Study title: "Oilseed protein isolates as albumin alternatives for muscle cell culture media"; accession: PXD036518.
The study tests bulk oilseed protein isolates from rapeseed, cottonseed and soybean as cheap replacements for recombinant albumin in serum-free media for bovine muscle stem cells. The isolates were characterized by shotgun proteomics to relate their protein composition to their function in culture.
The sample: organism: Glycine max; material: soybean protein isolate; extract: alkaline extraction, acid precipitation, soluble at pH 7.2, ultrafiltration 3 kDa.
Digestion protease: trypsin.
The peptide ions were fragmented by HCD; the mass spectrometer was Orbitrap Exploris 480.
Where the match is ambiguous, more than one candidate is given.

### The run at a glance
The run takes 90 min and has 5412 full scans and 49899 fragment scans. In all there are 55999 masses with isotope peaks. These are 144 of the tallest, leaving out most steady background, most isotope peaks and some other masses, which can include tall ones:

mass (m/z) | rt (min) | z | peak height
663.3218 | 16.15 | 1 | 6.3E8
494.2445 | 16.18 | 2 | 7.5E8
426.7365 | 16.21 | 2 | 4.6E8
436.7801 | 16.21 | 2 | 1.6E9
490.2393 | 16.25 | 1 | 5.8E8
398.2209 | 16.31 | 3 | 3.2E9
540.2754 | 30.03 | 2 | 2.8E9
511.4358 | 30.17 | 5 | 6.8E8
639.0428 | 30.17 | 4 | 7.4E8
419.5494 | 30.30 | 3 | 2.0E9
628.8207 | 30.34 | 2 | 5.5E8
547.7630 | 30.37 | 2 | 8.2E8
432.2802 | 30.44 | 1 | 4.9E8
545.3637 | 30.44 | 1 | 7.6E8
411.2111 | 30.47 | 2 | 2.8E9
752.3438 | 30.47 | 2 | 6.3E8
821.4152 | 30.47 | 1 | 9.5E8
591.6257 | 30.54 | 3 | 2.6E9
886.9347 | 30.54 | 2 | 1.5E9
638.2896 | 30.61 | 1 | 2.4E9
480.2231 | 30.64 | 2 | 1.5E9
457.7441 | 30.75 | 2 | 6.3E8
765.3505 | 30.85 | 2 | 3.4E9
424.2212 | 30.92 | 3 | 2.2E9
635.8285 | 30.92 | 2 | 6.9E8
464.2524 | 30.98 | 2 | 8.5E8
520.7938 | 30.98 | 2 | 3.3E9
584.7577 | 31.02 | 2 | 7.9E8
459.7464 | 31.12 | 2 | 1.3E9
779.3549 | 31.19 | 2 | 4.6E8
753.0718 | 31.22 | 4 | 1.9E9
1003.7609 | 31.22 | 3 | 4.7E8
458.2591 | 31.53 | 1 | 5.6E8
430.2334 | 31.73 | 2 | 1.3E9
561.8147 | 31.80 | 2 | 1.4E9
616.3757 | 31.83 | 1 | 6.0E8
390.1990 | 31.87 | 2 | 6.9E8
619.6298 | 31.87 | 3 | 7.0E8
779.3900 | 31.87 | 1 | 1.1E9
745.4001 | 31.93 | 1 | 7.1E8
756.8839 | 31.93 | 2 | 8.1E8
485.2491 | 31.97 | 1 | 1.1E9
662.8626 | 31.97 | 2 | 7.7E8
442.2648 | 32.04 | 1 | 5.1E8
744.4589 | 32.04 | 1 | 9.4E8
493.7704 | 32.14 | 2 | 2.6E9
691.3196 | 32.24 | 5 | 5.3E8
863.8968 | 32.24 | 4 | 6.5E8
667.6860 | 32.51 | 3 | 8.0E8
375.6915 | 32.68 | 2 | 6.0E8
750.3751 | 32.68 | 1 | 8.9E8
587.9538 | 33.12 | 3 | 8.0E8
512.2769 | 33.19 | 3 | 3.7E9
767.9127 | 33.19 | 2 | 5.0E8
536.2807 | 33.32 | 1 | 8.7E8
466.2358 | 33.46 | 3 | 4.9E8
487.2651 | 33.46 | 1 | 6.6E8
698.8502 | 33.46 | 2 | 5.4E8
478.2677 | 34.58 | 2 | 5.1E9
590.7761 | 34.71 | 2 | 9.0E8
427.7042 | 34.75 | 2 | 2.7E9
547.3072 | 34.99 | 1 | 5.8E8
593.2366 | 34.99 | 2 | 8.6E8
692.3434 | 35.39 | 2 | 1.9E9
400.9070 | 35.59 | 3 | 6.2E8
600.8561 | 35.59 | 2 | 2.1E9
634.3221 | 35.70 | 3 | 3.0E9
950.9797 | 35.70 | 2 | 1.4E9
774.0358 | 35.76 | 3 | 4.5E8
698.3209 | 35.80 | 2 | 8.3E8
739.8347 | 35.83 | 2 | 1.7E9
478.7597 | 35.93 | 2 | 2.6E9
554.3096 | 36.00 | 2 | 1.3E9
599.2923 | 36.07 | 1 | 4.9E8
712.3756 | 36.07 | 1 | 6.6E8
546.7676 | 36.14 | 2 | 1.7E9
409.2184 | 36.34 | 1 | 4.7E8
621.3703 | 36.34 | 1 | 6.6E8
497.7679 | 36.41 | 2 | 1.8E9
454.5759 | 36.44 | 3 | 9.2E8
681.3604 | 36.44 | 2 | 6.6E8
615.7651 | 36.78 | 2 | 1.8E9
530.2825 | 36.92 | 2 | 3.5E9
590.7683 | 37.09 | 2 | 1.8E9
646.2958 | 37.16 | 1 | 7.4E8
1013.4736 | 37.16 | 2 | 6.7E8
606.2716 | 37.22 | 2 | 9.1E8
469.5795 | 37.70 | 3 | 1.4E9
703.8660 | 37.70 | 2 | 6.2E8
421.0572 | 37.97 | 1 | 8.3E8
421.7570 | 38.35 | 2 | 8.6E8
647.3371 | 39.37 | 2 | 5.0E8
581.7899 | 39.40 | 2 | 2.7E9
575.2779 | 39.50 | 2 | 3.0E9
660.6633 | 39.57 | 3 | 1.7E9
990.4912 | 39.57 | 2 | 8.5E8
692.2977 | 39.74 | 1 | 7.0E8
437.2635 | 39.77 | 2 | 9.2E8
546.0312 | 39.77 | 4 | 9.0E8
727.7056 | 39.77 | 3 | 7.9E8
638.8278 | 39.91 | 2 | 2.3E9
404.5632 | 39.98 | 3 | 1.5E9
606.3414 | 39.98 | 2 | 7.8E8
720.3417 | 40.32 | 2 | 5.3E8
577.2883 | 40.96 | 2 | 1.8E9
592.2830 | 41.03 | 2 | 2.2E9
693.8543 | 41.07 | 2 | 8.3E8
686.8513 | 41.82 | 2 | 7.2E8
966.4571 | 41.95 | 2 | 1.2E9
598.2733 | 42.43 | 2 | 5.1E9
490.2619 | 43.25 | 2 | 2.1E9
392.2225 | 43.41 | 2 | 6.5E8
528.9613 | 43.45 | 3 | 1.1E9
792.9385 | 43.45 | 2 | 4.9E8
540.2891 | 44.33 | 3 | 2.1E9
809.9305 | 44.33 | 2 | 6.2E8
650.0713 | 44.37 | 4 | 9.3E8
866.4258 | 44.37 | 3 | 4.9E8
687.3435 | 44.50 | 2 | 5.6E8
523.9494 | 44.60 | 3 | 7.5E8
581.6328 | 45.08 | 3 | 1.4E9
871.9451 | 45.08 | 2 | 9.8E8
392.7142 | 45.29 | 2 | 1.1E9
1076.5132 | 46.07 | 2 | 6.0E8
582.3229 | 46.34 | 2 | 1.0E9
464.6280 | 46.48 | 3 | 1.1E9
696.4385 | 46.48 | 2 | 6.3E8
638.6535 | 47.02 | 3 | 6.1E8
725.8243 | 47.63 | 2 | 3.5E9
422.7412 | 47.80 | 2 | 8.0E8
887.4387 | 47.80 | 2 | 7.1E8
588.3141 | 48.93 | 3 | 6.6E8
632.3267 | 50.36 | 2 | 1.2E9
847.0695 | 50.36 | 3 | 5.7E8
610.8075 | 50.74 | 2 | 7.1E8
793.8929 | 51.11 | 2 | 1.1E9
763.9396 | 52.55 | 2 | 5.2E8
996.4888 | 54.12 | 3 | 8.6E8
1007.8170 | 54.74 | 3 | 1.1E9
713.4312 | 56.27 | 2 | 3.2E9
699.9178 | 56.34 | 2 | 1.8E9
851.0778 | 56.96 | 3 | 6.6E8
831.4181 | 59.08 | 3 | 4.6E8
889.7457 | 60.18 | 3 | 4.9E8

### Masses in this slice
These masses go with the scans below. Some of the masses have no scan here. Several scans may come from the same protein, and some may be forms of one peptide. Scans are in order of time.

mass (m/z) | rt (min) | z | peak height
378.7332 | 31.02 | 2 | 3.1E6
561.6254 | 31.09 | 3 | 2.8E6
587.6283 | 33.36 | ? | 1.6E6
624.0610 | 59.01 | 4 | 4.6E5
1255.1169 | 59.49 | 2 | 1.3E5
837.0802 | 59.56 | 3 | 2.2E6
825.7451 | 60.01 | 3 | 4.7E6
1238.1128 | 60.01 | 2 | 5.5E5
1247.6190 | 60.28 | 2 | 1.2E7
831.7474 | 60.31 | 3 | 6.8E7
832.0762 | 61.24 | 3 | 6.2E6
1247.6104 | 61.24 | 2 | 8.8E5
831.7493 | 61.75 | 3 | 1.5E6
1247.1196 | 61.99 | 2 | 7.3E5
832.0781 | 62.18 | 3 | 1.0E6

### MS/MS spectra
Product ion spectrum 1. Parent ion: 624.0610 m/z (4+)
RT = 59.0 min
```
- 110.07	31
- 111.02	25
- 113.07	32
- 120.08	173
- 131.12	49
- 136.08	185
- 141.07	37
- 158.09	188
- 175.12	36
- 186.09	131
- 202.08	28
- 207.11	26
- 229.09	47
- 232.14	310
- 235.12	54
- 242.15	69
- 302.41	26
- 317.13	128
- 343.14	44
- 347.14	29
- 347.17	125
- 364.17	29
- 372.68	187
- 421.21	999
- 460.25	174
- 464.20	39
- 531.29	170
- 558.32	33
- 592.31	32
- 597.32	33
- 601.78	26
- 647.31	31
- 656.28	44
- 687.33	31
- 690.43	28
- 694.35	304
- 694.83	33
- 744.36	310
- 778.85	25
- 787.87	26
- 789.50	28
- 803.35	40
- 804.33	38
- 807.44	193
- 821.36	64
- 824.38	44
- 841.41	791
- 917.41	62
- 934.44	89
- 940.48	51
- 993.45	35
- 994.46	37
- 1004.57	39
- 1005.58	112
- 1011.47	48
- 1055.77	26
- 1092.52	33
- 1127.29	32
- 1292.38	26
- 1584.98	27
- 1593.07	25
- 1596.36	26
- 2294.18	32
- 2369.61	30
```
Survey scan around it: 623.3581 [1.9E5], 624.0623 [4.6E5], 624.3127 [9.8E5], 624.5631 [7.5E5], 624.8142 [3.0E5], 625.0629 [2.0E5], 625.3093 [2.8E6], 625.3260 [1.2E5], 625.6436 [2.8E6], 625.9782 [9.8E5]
Ions assigned: 175.12 = y1; 232.14 = y2; 347.17 = y3; 460.25 = y4; 531.29 = y5; 694.35 = y6; 807.44 = y7; 186.09 = b2; 317.13 = b3; 464.20 = b4; 778.85 = b14-NH3++; 158.09 = a2; 110.07 = imm(H); 120.08 = imm(F); 136.08 = imm(Y)
Likeliest peptide: NAMFVPHYNLNANSIIYALN(deam)GR
How sure: 90%
Source protein: Glycinin G1 (GY1, P04776) (or a close relative)

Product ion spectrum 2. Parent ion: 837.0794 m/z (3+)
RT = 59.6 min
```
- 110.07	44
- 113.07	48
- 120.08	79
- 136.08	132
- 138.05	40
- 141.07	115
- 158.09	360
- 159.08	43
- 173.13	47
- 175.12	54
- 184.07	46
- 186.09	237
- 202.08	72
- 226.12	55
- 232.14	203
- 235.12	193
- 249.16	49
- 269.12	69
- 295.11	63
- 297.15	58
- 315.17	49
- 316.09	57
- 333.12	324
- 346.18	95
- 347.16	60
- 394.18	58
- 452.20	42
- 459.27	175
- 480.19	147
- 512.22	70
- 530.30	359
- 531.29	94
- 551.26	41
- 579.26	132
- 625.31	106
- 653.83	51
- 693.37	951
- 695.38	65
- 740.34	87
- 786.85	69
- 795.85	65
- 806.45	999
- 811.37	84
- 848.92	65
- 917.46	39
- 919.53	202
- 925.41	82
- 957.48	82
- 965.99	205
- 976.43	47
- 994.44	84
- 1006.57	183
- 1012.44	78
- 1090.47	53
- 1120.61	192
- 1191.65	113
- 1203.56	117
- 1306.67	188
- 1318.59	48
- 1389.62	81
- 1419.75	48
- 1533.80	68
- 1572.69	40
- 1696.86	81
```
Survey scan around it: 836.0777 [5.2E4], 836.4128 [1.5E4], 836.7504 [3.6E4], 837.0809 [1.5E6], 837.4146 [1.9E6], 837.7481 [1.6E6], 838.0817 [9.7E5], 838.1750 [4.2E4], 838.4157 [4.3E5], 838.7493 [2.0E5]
Against scan 1, the neutral mass is about 16.00 Da heavier. Recurring here: scan 1's b2, y1 and y2. Moved by the same mass: that scan's b3 to 333.12, b4 to 480.19.
Ions assigned: 175.12 = y1; 232.14 = y2; 346.18 = y3; 459.27 = y4; 530.30 = y5; 693.37 = y6; 806.45 = y7; 919.53 = y8; 1006.57 = y9; 1120.61 = y10; 1191.65 = y11; 1306.67 = y12; 1419.75 = y13; 1533.80 = y14; 1696.86 = y15; 917.46 = y16++; 965.99 = y17++; 186.09 = b2; 333.12 = b3; 480.19 = b4; 579.26 = b5; 976.43 = b8; 1090.47 = b9; 1203.56 = b10; 1318.59 = b11; 1389.62 = b12; 795.85 = b14++; 957.48 = y17-NH3++; 269.12 = b3-CH4SO; 316.09 = b3-NH3; 1572.69 = b14-H2O; 786.85 = b14-H2O++; 158.09 = a2; 452.20 = a4; 551.26 = a5; 184.07 = int. NS-H2O; 202.08 = int. NS; 235.12 = int. PH; 295.11 = int. M(ox)F; 297.15 = int. NSI-H2O; 315.17 = int. NSI; 394.18 = int. M(ox)FV; 512.22 = int. PHYN; 625.31 = int. PHYNL; 740.34 = int. PHYNLN(deam); 110.07 = imm(H); 120.08 = imm(F); 136.08 = imm(Y)
Likeliest peptide: NAM(ox)FVPHYNLN(deam)ANSIIYALNGR
How sure: 99%
Source protein: Glycinin G1 (GY1, P04776) (or a close relative)

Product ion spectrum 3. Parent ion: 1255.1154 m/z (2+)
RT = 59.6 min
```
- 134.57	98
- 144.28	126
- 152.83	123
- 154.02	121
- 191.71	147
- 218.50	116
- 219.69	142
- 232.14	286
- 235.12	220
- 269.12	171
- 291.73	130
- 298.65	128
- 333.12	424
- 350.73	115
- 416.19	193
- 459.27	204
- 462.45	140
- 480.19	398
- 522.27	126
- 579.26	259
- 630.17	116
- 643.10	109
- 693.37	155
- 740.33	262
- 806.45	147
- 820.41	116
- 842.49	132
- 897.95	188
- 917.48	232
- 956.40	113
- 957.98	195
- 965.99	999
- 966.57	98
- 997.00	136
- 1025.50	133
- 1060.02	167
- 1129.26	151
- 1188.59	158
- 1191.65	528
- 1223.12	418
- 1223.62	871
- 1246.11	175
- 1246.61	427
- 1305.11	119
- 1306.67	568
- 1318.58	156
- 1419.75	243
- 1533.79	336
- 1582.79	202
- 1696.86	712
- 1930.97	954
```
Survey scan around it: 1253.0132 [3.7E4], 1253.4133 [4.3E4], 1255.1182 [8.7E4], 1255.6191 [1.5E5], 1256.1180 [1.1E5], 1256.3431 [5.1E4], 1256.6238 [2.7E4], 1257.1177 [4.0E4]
Same neutral mass as scan 2, at another charge and at about the same time. The peaks in common include that scan's y7, y11, y12, y13, y14, y15, y16++ and y17++.
Ions assigned: 232.14 = y2; 459.27 = y4; 693.37 = y6; 806.45 = y7; 1191.65 = y11; 1306.67 = y12; 1419.75 = y13; 1533.79 = y14; 1696.86 = y15; 917.48 = y16++; 1930.97 = y17; 965.99 = y17++; 333.12 = b3; 480.19 = b4; 579.26 = b5; 1318.58 = b11; 269.12 = b3-CH4SO; 416.19 = b4-CH4SO; 1223.12 = prec-CH4SO++; 1246.11 = prec-H2O++; 1246.61 = prec-NH3++; 235.12 = int. PH; 740.33 = int. PHYNLN(deam); 1223.62 = prec-CH4SO++ isotope
Likeliest peptide: NAM(ox)FVPHYNLN(deam)ANSIIYALNGR
How sure: 99%
Source protein: Glycinin G1 (GY1, P04776) (or a close relative)

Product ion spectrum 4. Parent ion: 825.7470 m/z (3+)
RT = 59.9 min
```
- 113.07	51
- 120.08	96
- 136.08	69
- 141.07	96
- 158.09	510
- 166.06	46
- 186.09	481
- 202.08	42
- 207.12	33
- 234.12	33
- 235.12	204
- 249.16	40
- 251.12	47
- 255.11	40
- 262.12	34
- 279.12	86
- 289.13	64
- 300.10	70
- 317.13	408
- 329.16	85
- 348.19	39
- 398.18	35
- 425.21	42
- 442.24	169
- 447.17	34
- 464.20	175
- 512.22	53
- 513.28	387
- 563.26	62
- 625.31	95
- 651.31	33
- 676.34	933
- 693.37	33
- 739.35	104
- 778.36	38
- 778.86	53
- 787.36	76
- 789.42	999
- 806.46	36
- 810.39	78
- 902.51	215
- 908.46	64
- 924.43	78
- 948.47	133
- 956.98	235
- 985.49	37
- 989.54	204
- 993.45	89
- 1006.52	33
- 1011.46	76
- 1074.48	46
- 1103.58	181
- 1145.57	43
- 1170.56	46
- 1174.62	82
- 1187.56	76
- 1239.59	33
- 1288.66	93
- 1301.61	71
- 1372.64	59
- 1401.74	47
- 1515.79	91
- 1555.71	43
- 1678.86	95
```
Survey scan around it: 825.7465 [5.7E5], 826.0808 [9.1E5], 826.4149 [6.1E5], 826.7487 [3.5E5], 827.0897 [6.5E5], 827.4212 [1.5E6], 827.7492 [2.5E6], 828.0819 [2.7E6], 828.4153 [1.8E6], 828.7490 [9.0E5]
Ions assigned: none
Likeliest peptide: unidentified

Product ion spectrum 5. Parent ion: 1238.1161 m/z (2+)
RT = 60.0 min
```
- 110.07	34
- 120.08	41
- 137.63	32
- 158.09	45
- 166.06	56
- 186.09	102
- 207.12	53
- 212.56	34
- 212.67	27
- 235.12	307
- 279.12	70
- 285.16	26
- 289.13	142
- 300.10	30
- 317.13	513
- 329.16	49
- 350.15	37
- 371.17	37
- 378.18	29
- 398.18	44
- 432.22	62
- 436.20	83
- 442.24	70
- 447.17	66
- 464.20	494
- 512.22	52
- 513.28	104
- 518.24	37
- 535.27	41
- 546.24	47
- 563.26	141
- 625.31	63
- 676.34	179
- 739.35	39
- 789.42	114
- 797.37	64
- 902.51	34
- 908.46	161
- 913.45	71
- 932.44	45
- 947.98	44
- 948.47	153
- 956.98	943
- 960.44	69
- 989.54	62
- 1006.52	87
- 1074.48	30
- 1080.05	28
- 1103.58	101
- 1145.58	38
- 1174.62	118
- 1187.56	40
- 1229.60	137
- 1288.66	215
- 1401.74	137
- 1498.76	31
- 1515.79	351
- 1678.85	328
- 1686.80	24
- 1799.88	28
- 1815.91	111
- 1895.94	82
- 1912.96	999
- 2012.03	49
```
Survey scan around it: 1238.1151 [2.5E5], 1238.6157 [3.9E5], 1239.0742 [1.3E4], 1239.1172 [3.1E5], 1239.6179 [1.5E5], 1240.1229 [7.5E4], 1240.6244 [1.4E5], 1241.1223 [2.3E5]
Against scan 1, the neutral mass is about 18.00 Da lighter. The peaks in common include scan 1's b2, b3 and b4. Shifted by that mass: that scan's y6 to 676.34, y7 to 789.42.
Ions assigned: 329.16 = y3; 442.24 = y4; 513.28 = y5; 676.34 = y6; 789.42 = y7; 902.51 = y8; 989.54 = y9; 1103.58 = y10; 1174.62 = y11; 1288.66 = y12; 1401.74 = y13; 1515.79 = y14; 1678.85 = y15; 1815.91 = y16; 908.46 = y16++; 1912.96 = y17; 956.98 = y17++; 2012.03 = y18; 1006.52 = y18++; 1080.05 = y19++; 1145.58 = y20++; 186.09 = b2; 317.13 = b3; 464.20 = b4; 563.26 = b5; 797.37 = b7; 960.44 = b8; 1074.48 = b9; 1187.56 = b10; 1686.80 = b15; 1799.88 = b16; 1498.76 = y14-NH3; 1895.94 = y17-NH3; 947.98 = y17-H2O++; 948.47 = y17-NH3++; 300.10 = b3-NH3; 447.17 = b4-NH3; 546.24 = b5-NH3; 158.09 = a2; 289.13 = a3; 436.20 = a4; 535.27 = a5; 932.44 = a8; 1229.60 = prec-NH3++; 207.12 = int. PH-CO; 235.12 = int. PH; 279.12 = int. MF; 350.15 = int. AMF; 378.18 = int. MFV; 398.18 = int. PHY; 512.22 = int. PHYN; 625.31 = int. PHYNL; 739.35 = int. PHYNLN; 110.07 = imm(H); 120.08 = imm(F)
Likeliest peptide: NAMFVPHYNLNANSIIYALN(-nh3)GR
How sure: 60%
Source protein: Glycinin G1 (GY1, P04776) (or a close relative), if the peptide is right

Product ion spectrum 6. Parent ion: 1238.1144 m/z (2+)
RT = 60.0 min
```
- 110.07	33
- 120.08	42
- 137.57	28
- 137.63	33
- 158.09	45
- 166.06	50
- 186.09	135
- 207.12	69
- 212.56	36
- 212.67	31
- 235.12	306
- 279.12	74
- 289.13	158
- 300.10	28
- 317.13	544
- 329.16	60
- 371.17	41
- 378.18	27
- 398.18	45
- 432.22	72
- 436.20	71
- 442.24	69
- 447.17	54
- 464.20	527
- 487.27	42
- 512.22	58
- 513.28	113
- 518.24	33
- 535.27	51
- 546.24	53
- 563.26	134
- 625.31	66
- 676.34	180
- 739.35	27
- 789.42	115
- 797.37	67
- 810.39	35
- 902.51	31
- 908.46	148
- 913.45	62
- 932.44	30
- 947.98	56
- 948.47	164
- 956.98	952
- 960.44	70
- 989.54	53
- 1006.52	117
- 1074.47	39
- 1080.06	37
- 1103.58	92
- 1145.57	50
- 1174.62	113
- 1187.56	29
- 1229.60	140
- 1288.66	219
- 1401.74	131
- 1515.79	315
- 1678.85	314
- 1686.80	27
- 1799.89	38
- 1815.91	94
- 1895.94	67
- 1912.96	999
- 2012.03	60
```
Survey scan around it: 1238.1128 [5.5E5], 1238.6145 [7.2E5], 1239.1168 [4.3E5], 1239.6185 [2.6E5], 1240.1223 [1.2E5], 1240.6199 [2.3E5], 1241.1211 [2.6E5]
Against scan 1, this peptide measures about 18.00 Da lighter. Shared peaks include scan 1's b2, b3 and b4. Moved by the same mass: that scan's y3 to 329.16, y4 to 442.24, y5 to 513.28, y6 to 676.34, y7 to 789.42.
Ions assigned: 329.16 = y3; 442.24 = y4; 513.28 = y5; 676.34 = y6; 789.42 = y7; 902.51 = y8; 989.54 = y9; 1103.58 = y10; 1174.62 = y11; 1288.66 = y12; 1401.74 = y13; 1515.79 = y14; 1678.85 = y15; 1815.91 = y16; 908.46 = y16++; 1912.96 = y17; 956.98 = y17++; 2012.03 = y18; 1006.52 = y18++; 1080.06 = y19++; 1145.57 = y20++; 186.09 = b2; 317.13 = b3; 464.20 = b4; 563.26 = b5; 797.37 = b7; 960.44 = b8; 1074.47 = b9; 1187.56 = b10; 1686.80 = b15; 1799.89 = b16; 1895.94 = y17-NH3; 947.98 = y17-H2O++; 948.47 = y17-NH3++; 300.10 = b3-NH3; 447.17 = b4-NH3; 546.24 = b5-NH3; 158.09 = a2; 289.13 = a3; 436.20 = a4; 535.27 = a5; 932.44 = a8; 1229.60 = prec-NH3++; 207.12 = int. PH-CO; 235.12 = int. PH; 279.12 = int. MF; 378.18 = int. MFV; 398.18 = int. PHY; 512.22 = int. PHYN; 625.31 = int. PHYNL; 739.35 = int. PHYNLN; 110.07 = imm(H); 120.08 = imm(F)
Likeliest peptide: NAMFVPHYNLNANSIIYALN(-nh3)GR
How sure: 60%
Source protein: Glycinin G1 (GY1, P04776) (or a close relative), if the peptide is right

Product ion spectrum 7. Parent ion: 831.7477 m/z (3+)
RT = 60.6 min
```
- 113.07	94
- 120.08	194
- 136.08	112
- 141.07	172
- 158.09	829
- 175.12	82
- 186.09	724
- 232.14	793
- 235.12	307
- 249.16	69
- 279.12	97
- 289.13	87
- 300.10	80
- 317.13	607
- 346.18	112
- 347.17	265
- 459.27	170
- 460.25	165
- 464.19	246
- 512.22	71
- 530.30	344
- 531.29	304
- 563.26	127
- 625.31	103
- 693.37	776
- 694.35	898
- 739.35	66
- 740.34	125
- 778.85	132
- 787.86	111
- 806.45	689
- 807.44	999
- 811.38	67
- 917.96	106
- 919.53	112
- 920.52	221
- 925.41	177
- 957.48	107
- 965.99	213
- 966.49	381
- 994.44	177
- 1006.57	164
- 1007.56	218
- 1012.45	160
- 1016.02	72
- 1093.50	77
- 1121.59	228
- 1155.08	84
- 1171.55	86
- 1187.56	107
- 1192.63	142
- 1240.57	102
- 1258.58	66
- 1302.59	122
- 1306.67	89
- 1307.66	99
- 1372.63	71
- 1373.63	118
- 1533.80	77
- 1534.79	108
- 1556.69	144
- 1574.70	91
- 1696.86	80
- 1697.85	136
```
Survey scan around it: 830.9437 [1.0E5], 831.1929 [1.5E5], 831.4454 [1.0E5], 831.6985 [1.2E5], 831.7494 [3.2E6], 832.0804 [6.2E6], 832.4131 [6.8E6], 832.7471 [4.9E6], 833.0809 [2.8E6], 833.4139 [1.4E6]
Same neutral mass as scan 1, in a different charge state, but 2 min later. A modification may sit on another residue here, which would move the fragments between the two sites. The peaks in common include scan 1's b2, b3, b4, y1 and y2.
Ions assigned: 175.12 = y1; 232.14 = y2; 346.18 = y3; 459.27 = y4; 530.30 = y5; 693.37 = y6; 806.45 = y7; 919.53 = y8; 1006.57 = y9; 1121.59 = y10; 1192.63 = y11; 1306.67 = y12; 1533.80 = y14; 1696.86 = y15; 965.99 = y17++; 186.09 = b2; 317.13 = b3; 464.19 = b4; 563.26 = b5; 1187.56 = b10; 1372.63 = b12; 1574.70 = b14; 787.86 = b14++; 957.48 = y17-NH3++; 300.10 = b3-NH3; 1556.69 = b14-H2O; 778.85 = b14-H2O++; 158.09 = a2; 289.13 = a3; 235.12 = int. PH; 279.12 = int. MF; 512.22 = int. PHYN; 625.31 = int. PHYNL; 739.35 = int. PHYNLN; 120.08 = imm(F); 136.08 = imm(Y); 966.49 = y17++ isotope; 1307.66 = y12 isotope; 1373.63 = b12 isotope; 1534.79 = y14 isotope; 1697.85 = y15 isotope
Likeliest peptide: NAMFVPHYNLNAN(deam)SIIYALNGR
How sure: 70%
Other possibilities: NAMFVPHYNLNANSIIYALN(deam)GR, probability 20%
Source protein: Glycinin G1 (GY1, P04776) (or a close relative)

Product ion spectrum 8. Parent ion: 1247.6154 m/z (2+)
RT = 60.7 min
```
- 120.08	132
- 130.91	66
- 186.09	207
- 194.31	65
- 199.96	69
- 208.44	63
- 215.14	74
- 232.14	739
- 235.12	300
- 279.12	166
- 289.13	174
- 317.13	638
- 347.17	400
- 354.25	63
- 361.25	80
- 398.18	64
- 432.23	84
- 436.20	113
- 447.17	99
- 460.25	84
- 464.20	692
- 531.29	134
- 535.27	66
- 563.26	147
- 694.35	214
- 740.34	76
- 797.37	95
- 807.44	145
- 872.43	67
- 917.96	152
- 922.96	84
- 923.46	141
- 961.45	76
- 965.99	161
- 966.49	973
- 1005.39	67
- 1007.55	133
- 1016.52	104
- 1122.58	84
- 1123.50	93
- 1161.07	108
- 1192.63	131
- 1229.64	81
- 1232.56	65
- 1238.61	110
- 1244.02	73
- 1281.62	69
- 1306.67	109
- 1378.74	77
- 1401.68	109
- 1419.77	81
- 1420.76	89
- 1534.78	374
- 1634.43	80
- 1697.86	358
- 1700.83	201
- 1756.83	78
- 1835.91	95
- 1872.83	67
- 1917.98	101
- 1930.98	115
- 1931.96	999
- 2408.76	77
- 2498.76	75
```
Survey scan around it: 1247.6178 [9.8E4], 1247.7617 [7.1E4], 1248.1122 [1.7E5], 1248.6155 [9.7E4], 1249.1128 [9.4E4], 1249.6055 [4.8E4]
Relative to scan 1, the neutral mass is about 1.00 Da heavier. Shared peaks include that scan's b3, b4, y2, y3, y4, y5, y6 and y7.
Ions assigned: 232.14 = y2; 347.17 = y3; 460.25 = y4; 531.29 = y5; 694.35 = y6; 807.44 = y7; 1007.55 = y9; 1192.63 = y11; 1306.67 = y12; 1419.77 = y13; 1534.78 = y14; 1697.86 = y15; 917.96 = y16++; 1931.96 = y17; 966.49 = y17++; 186.09 = b2; 317.13 = b3; 464.20 = b4; 563.26 = b5; 797.37 = b7; 447.17 = b4-NH3; 289.13 = a3; 436.20 = a4; 535.27 = a5; 1238.61 = prec-H2O++; 235.12 = int. PH; 279.12 = int. MF; 398.18 = int. PHY; 740.34 = int. PHYN(deam)LN; 120.08 = imm(F)
Likeliest peptide: NAMFVPHYN(deam)LNANSIIYALN(deam)GR
How sure: 90%
Other possibilities: NAMFVPHYNLN(deam)ANSIIYALN(deam)GR, probability 5%
Source protein: Glycinin G1 (GY1, P04776) (or a close relative)

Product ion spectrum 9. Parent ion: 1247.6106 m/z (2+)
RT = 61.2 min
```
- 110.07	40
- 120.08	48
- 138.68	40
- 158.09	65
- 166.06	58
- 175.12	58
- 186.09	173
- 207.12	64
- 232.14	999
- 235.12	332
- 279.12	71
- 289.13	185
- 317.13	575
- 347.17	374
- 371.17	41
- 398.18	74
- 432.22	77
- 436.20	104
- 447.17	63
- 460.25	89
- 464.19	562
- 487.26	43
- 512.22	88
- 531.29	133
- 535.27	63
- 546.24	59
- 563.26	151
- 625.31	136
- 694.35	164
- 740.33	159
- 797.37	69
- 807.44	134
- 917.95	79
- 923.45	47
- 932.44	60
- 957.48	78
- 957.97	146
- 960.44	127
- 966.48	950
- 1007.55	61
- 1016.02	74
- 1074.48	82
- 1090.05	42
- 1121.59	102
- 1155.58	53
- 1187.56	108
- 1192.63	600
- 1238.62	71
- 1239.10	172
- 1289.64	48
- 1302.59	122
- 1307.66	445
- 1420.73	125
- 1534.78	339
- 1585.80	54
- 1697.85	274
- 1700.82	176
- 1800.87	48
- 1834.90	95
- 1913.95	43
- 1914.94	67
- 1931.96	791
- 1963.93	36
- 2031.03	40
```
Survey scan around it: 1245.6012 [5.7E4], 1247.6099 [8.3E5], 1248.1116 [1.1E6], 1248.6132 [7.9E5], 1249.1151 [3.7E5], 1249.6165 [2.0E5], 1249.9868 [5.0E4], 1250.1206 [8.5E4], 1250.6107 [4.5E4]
Same precursor as scan 8. A modification may sit on another residue here, which would move the fragments between the two sites. Recurring here: that scan's y7, y9, y11, y14, y15, y16++, y17 and y17++.
Ions assigned: 175.12 = y1; 232.14 = y2; 347.17 = y3; 460.25 = y4; 531.29 = y5; 694.35 = y6; 807.44 = y7; 1007.55 = y9; 1121.59 = y10; 1192.63 = y11; 1307.66 = y12; 1420.73 = y13; 1534.78 = y14; 1697.85 = y15; 1834.90 = y16; 917.95 = y16++; 1931.96 = y17; 966.48 = y17++; 2031.03 = y18; 1016.02 = y18++; 186.09 = b2; 317.13 = b3; 464.19 = b4; 563.26 = b5; 797.37 = b7; 960.44 = b8; 1074.48 = b9; 1187.56 = b10; 1302.59 = b11; 1800.87 = b16; 1963.93 = b17; 1289.64 = y12-H2O; 1913.95 = y17-H2O; 1914.94 = y17-NH3; 957.48 = y17-H2O++; 957.97 = y17-NH3++; 447.17 = b4-NH3; 546.24 = b5-NH3; 158.09 = a2; 289.13 = a3; 436.20 = a4; 535.27 = a5; 1238.62 = prec-H2O++; 1239.10 = prec-NH3++; 207.12 = int. PH-CO; 235.12 = int. PH; 279.12 = int. MF; 398.18 = int. PHY; 512.22 = int. PHYN; 625.31 = int. PHYNL; 740.33 = int. PHYNLN(deam); 110.07 = imm(H); 120.08 = imm(F)
Likeliest peptide: NAMFVPHYNLN(deam)ANSIIYALN(deam)GR
How sure: 99%
Source protein: Glycinin G1 (GY1, P04776) (or a close relative)

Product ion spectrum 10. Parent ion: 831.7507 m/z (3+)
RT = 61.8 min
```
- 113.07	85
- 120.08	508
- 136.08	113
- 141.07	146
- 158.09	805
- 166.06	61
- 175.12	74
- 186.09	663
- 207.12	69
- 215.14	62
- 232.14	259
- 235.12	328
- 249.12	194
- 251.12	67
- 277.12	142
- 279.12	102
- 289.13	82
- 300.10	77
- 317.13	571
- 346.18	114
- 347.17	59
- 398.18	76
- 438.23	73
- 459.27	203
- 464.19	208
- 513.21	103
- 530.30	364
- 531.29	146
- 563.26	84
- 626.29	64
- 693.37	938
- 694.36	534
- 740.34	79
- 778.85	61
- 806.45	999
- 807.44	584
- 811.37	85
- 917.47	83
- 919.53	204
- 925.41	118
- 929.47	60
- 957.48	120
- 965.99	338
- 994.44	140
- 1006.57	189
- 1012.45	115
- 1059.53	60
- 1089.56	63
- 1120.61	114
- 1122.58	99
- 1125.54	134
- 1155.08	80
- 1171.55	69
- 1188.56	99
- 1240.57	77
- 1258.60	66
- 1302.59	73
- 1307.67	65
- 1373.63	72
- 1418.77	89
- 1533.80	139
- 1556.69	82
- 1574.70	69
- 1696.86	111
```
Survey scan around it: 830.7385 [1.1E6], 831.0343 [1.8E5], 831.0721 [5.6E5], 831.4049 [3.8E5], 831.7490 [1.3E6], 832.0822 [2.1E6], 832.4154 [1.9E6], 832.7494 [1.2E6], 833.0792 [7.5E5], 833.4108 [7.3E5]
The same neutral mass as scan 1, in a different charge state, but 3 min later. A modification may sit on another residue here, which would move the fragments between the two sites. The peaks in common include that scan's b2, b3, b4, y1 and y2.
Ions assigned: 175.12 = y1; 232.14 = y2; 346.18 = y3; 459.27 = y4; 530.30 = y5; 693.37 = y6; 806.45 = y7; 919.53 = y8; 1006.57 = y9; 1120.61 = y10; 1418.77 = y13; 1533.80 = y14; 1696.86 = y15; 917.47 = y16++; 965.99 = y17++; 186.09 = b2; 317.13 = b3; 464.19 = b4; 563.26 = b5; 1188.56 = b10; 1302.59 = b11; 1373.63 = b12; 1574.70 = b14; 957.48 = y17-NH3++; 300.10 = b3-NH3; 1556.69 = b14-H2O; 778.85 = b14-H2O++; 158.09 = a2; 289.13 = a3; 207.12 = int. PH-CO; 235.12 = int. PH; 251.12 = int. MF-CO; 279.12 = int. MF; 398.18 = int. PHY; 513.21 = int. PHYN(deam); 626.29 = int. PHYN(deam)L; 740.34 = int. PHYN(deam)LN; 120.08 = imm(F); 136.08 = imm(Y)
Likeliest peptide: NAMFVPHYN(deam)LNANSIIYALNGR
How sure: 95%
Source protein: Glycinin G1 (GY1, P04776) (or a close relative)

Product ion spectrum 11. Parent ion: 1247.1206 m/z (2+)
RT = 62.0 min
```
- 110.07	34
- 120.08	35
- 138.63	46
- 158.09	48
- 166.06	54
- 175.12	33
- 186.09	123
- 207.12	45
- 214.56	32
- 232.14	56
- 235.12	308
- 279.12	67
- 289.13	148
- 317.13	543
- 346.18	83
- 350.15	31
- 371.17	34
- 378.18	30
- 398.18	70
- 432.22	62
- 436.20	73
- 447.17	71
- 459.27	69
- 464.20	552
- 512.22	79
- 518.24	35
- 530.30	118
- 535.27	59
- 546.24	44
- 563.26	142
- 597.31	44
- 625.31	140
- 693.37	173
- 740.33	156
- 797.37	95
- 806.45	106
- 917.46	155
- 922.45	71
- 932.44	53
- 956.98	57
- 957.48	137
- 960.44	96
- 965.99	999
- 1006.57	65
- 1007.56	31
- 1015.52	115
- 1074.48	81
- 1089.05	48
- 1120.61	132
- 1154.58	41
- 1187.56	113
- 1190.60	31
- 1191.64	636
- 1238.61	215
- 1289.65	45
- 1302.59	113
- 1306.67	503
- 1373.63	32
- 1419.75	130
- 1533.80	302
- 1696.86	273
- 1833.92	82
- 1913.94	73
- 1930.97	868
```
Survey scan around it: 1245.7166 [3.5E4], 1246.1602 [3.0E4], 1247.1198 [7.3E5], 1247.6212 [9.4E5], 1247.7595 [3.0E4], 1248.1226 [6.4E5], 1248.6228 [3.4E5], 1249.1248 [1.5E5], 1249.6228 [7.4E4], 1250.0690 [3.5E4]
The same neutral mass as scan 10, in a different charge state and at about the same time. A modification may sit on another residue here, which would move the fragments between the two sites. Recurring here: scan 10's y6, y7, y9, y10, y14, y15, y16++ and y17++.
Ions assigned: 175.12 = y1; 232.14 = y2; 346.18 = y3; 459.27 = y4; 530.30 = y5; 693.37 = y6; 806.45 = y7; 1006.57 = y9; 1120.61 = y10; 1191.64 = y11; 1306.67 = y12; 1419.75 = y13; 1533.80 = y14; 1696.86 = y15; 1833.92 = y16; 917.46 = y16++; 1930.97 = y17; 965.99 = y17++; 1015.52 = y18++; 1089.05 = y19++; 1154.58 = y20++; 186.09 = b2; 317.13 = b3; 464.20 = b4; 563.26 = b5; 797.37 = b7; 960.44 = b8; 1074.48 = b9; 1187.56 = b10; 1302.59 = b11; 1373.63 = b12; 1289.65 = y12-NH3; 1913.94 = y17-NH3; 956.98 = y17-H2O++; 957.48 = y17-NH3++; 447.17 = b4-NH3; 546.24 = b5-NH3; 158.09 = a2; 289.13 = a3; 436.20 = a4; 535.27 = a5; 932.44 = a8; 1238.61 = prec-NH3++; 207.12 = int. PH-CO; 235.12 = int. PH; 279.12 = int. MF; 350.15 = int. AMF; 378.18 = int. MFV; 398.18 = int. PHY; 512.22 = int. PHYN; 625.31 = int. PHYNL; 740.33 = int. PHYNLN(deam); 110.07 = imm(H); 120.08 = imm(F)
Likeliest peptide: NAMFVPHYNLN(deam)ANSIIYALNGR
How sure: 99%
Source protein: Glycinin G1 (GY1, P04776) (or a close relative)

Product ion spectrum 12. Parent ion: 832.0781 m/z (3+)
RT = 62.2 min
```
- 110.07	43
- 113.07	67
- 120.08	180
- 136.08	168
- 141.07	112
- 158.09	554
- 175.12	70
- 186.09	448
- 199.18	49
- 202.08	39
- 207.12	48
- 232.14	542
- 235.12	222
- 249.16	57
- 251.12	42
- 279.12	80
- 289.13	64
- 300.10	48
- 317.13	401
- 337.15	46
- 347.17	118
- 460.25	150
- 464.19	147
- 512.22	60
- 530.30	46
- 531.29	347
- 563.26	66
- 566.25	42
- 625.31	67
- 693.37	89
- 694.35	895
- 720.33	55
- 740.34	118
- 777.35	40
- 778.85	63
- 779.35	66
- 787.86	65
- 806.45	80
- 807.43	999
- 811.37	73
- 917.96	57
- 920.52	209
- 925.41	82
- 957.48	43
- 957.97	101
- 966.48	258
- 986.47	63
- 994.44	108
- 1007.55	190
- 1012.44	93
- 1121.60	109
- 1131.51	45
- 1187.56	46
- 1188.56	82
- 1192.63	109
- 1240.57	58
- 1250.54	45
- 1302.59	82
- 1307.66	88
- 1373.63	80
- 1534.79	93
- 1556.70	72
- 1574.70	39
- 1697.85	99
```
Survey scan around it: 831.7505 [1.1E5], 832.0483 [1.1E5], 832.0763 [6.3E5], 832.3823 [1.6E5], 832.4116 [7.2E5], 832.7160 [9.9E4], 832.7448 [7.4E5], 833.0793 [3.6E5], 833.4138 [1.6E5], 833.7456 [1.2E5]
The same neutral mass as scan 8, at another charge, but 2 min later. A modification may sit on another residue here, which would move the fragments between the two sites. Shared peaks include scan 8's y6, y7, y9, y11, y14, y15, y16++ and y17++.
Ions assigned: 175.12 = y1; 232.14 = y2; 347.17 = y3; 460.25 = y4; 531.29 = y5; 694.35 = y6; 807.43 = y7; 920.52 = y8; 1007.55 = y9; 1121.60 = y10; 1192.63 = y11; 1307.66 = y12; 1534.79 = y14; 1697.85 = y15; 917.96 = y16++; 966.48 = y17++; 186.09 = b2; 317.13 = b3; 464.19 = b4; 563.26 = b5; 1187.56 = b10; 1302.59 = b11; 1373.63 = b12; 1574.70 = b14; 787.86 = b14++; 957.48 = y17-H2O++; 957.97 = y17-NH3++; 300.10 = b3-NH3; 1556.70 = b14-H2O; 778.85 = b14-H2O++; 158.09 = a2; 289.13 = a3; 202.08 = int. NS; 207.12 = int. PH-CO; 235.12 = int. PH; 251.12 = int. MF-CO; 279.12 = int. MF; 512.22 = int. PHYN; 625.31 = int. PHYNL; 740.34 = int. PHYNLN(deam); 110.07 = imm(H); 120.08 = imm(F); 136.08 = imm(Y); 779.35 = b14-H2O++ isotope
Likeliest peptide: NAMFVPHYNLN(deam)ANSIIYALN(deam)GR
How sure: 95%
Source protein: Glycinin G1 (GY1, P04776) (or a close relative)

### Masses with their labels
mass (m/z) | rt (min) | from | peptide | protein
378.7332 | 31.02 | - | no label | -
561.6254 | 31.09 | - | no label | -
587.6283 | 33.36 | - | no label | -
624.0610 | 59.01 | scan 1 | NAMFVPHYNLNANSIIYALN(deam)GR | GY1 (or a close relative)
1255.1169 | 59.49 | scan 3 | NAM(ox)FVPHYNLN(deam)ANSIIYALNGR | GY1 (or a close relative)
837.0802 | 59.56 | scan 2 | NAM(ox)FVPHYNLN(deam)ANSIIYALNGR | GY1 (or a close relative)
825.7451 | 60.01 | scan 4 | no label | -
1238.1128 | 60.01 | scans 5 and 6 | NAMFVPHYNLNANSIIYALN(-nh3)GR (uncertain) | GY1 (or a close relative), if the peptide is right
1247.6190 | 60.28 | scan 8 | NAMFVPHYN(deam)LNANSIIYALN(deam)GR (site uncertain) | GY1 (or a close relative)
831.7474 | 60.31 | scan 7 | NAMFVPHYNLNAN(deam)SIIYALNGR (site uncertain) | GY1 (or a close relative)
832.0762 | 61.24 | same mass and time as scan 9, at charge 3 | NAMFVPHYNLN(deam)ANSIIYALN(deam)GR | GY1 (or a close relative)
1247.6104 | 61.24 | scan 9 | NAMFVPHYNLN(deam)ANSIIYALN(deam)GR | GY1 (or a close relative)
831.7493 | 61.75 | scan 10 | NAMFVPHYN(deam)LNANSIIYALNGR | GY1 (or a close relative)
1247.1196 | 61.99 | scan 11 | NAMFVPHYNLN(deam)ANSIIYALNGR | GY1 (or a close relative)
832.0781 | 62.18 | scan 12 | NAMFVPHYNLN(deam)ANSIIYALN(deam)GR | GY1 (or a close relative)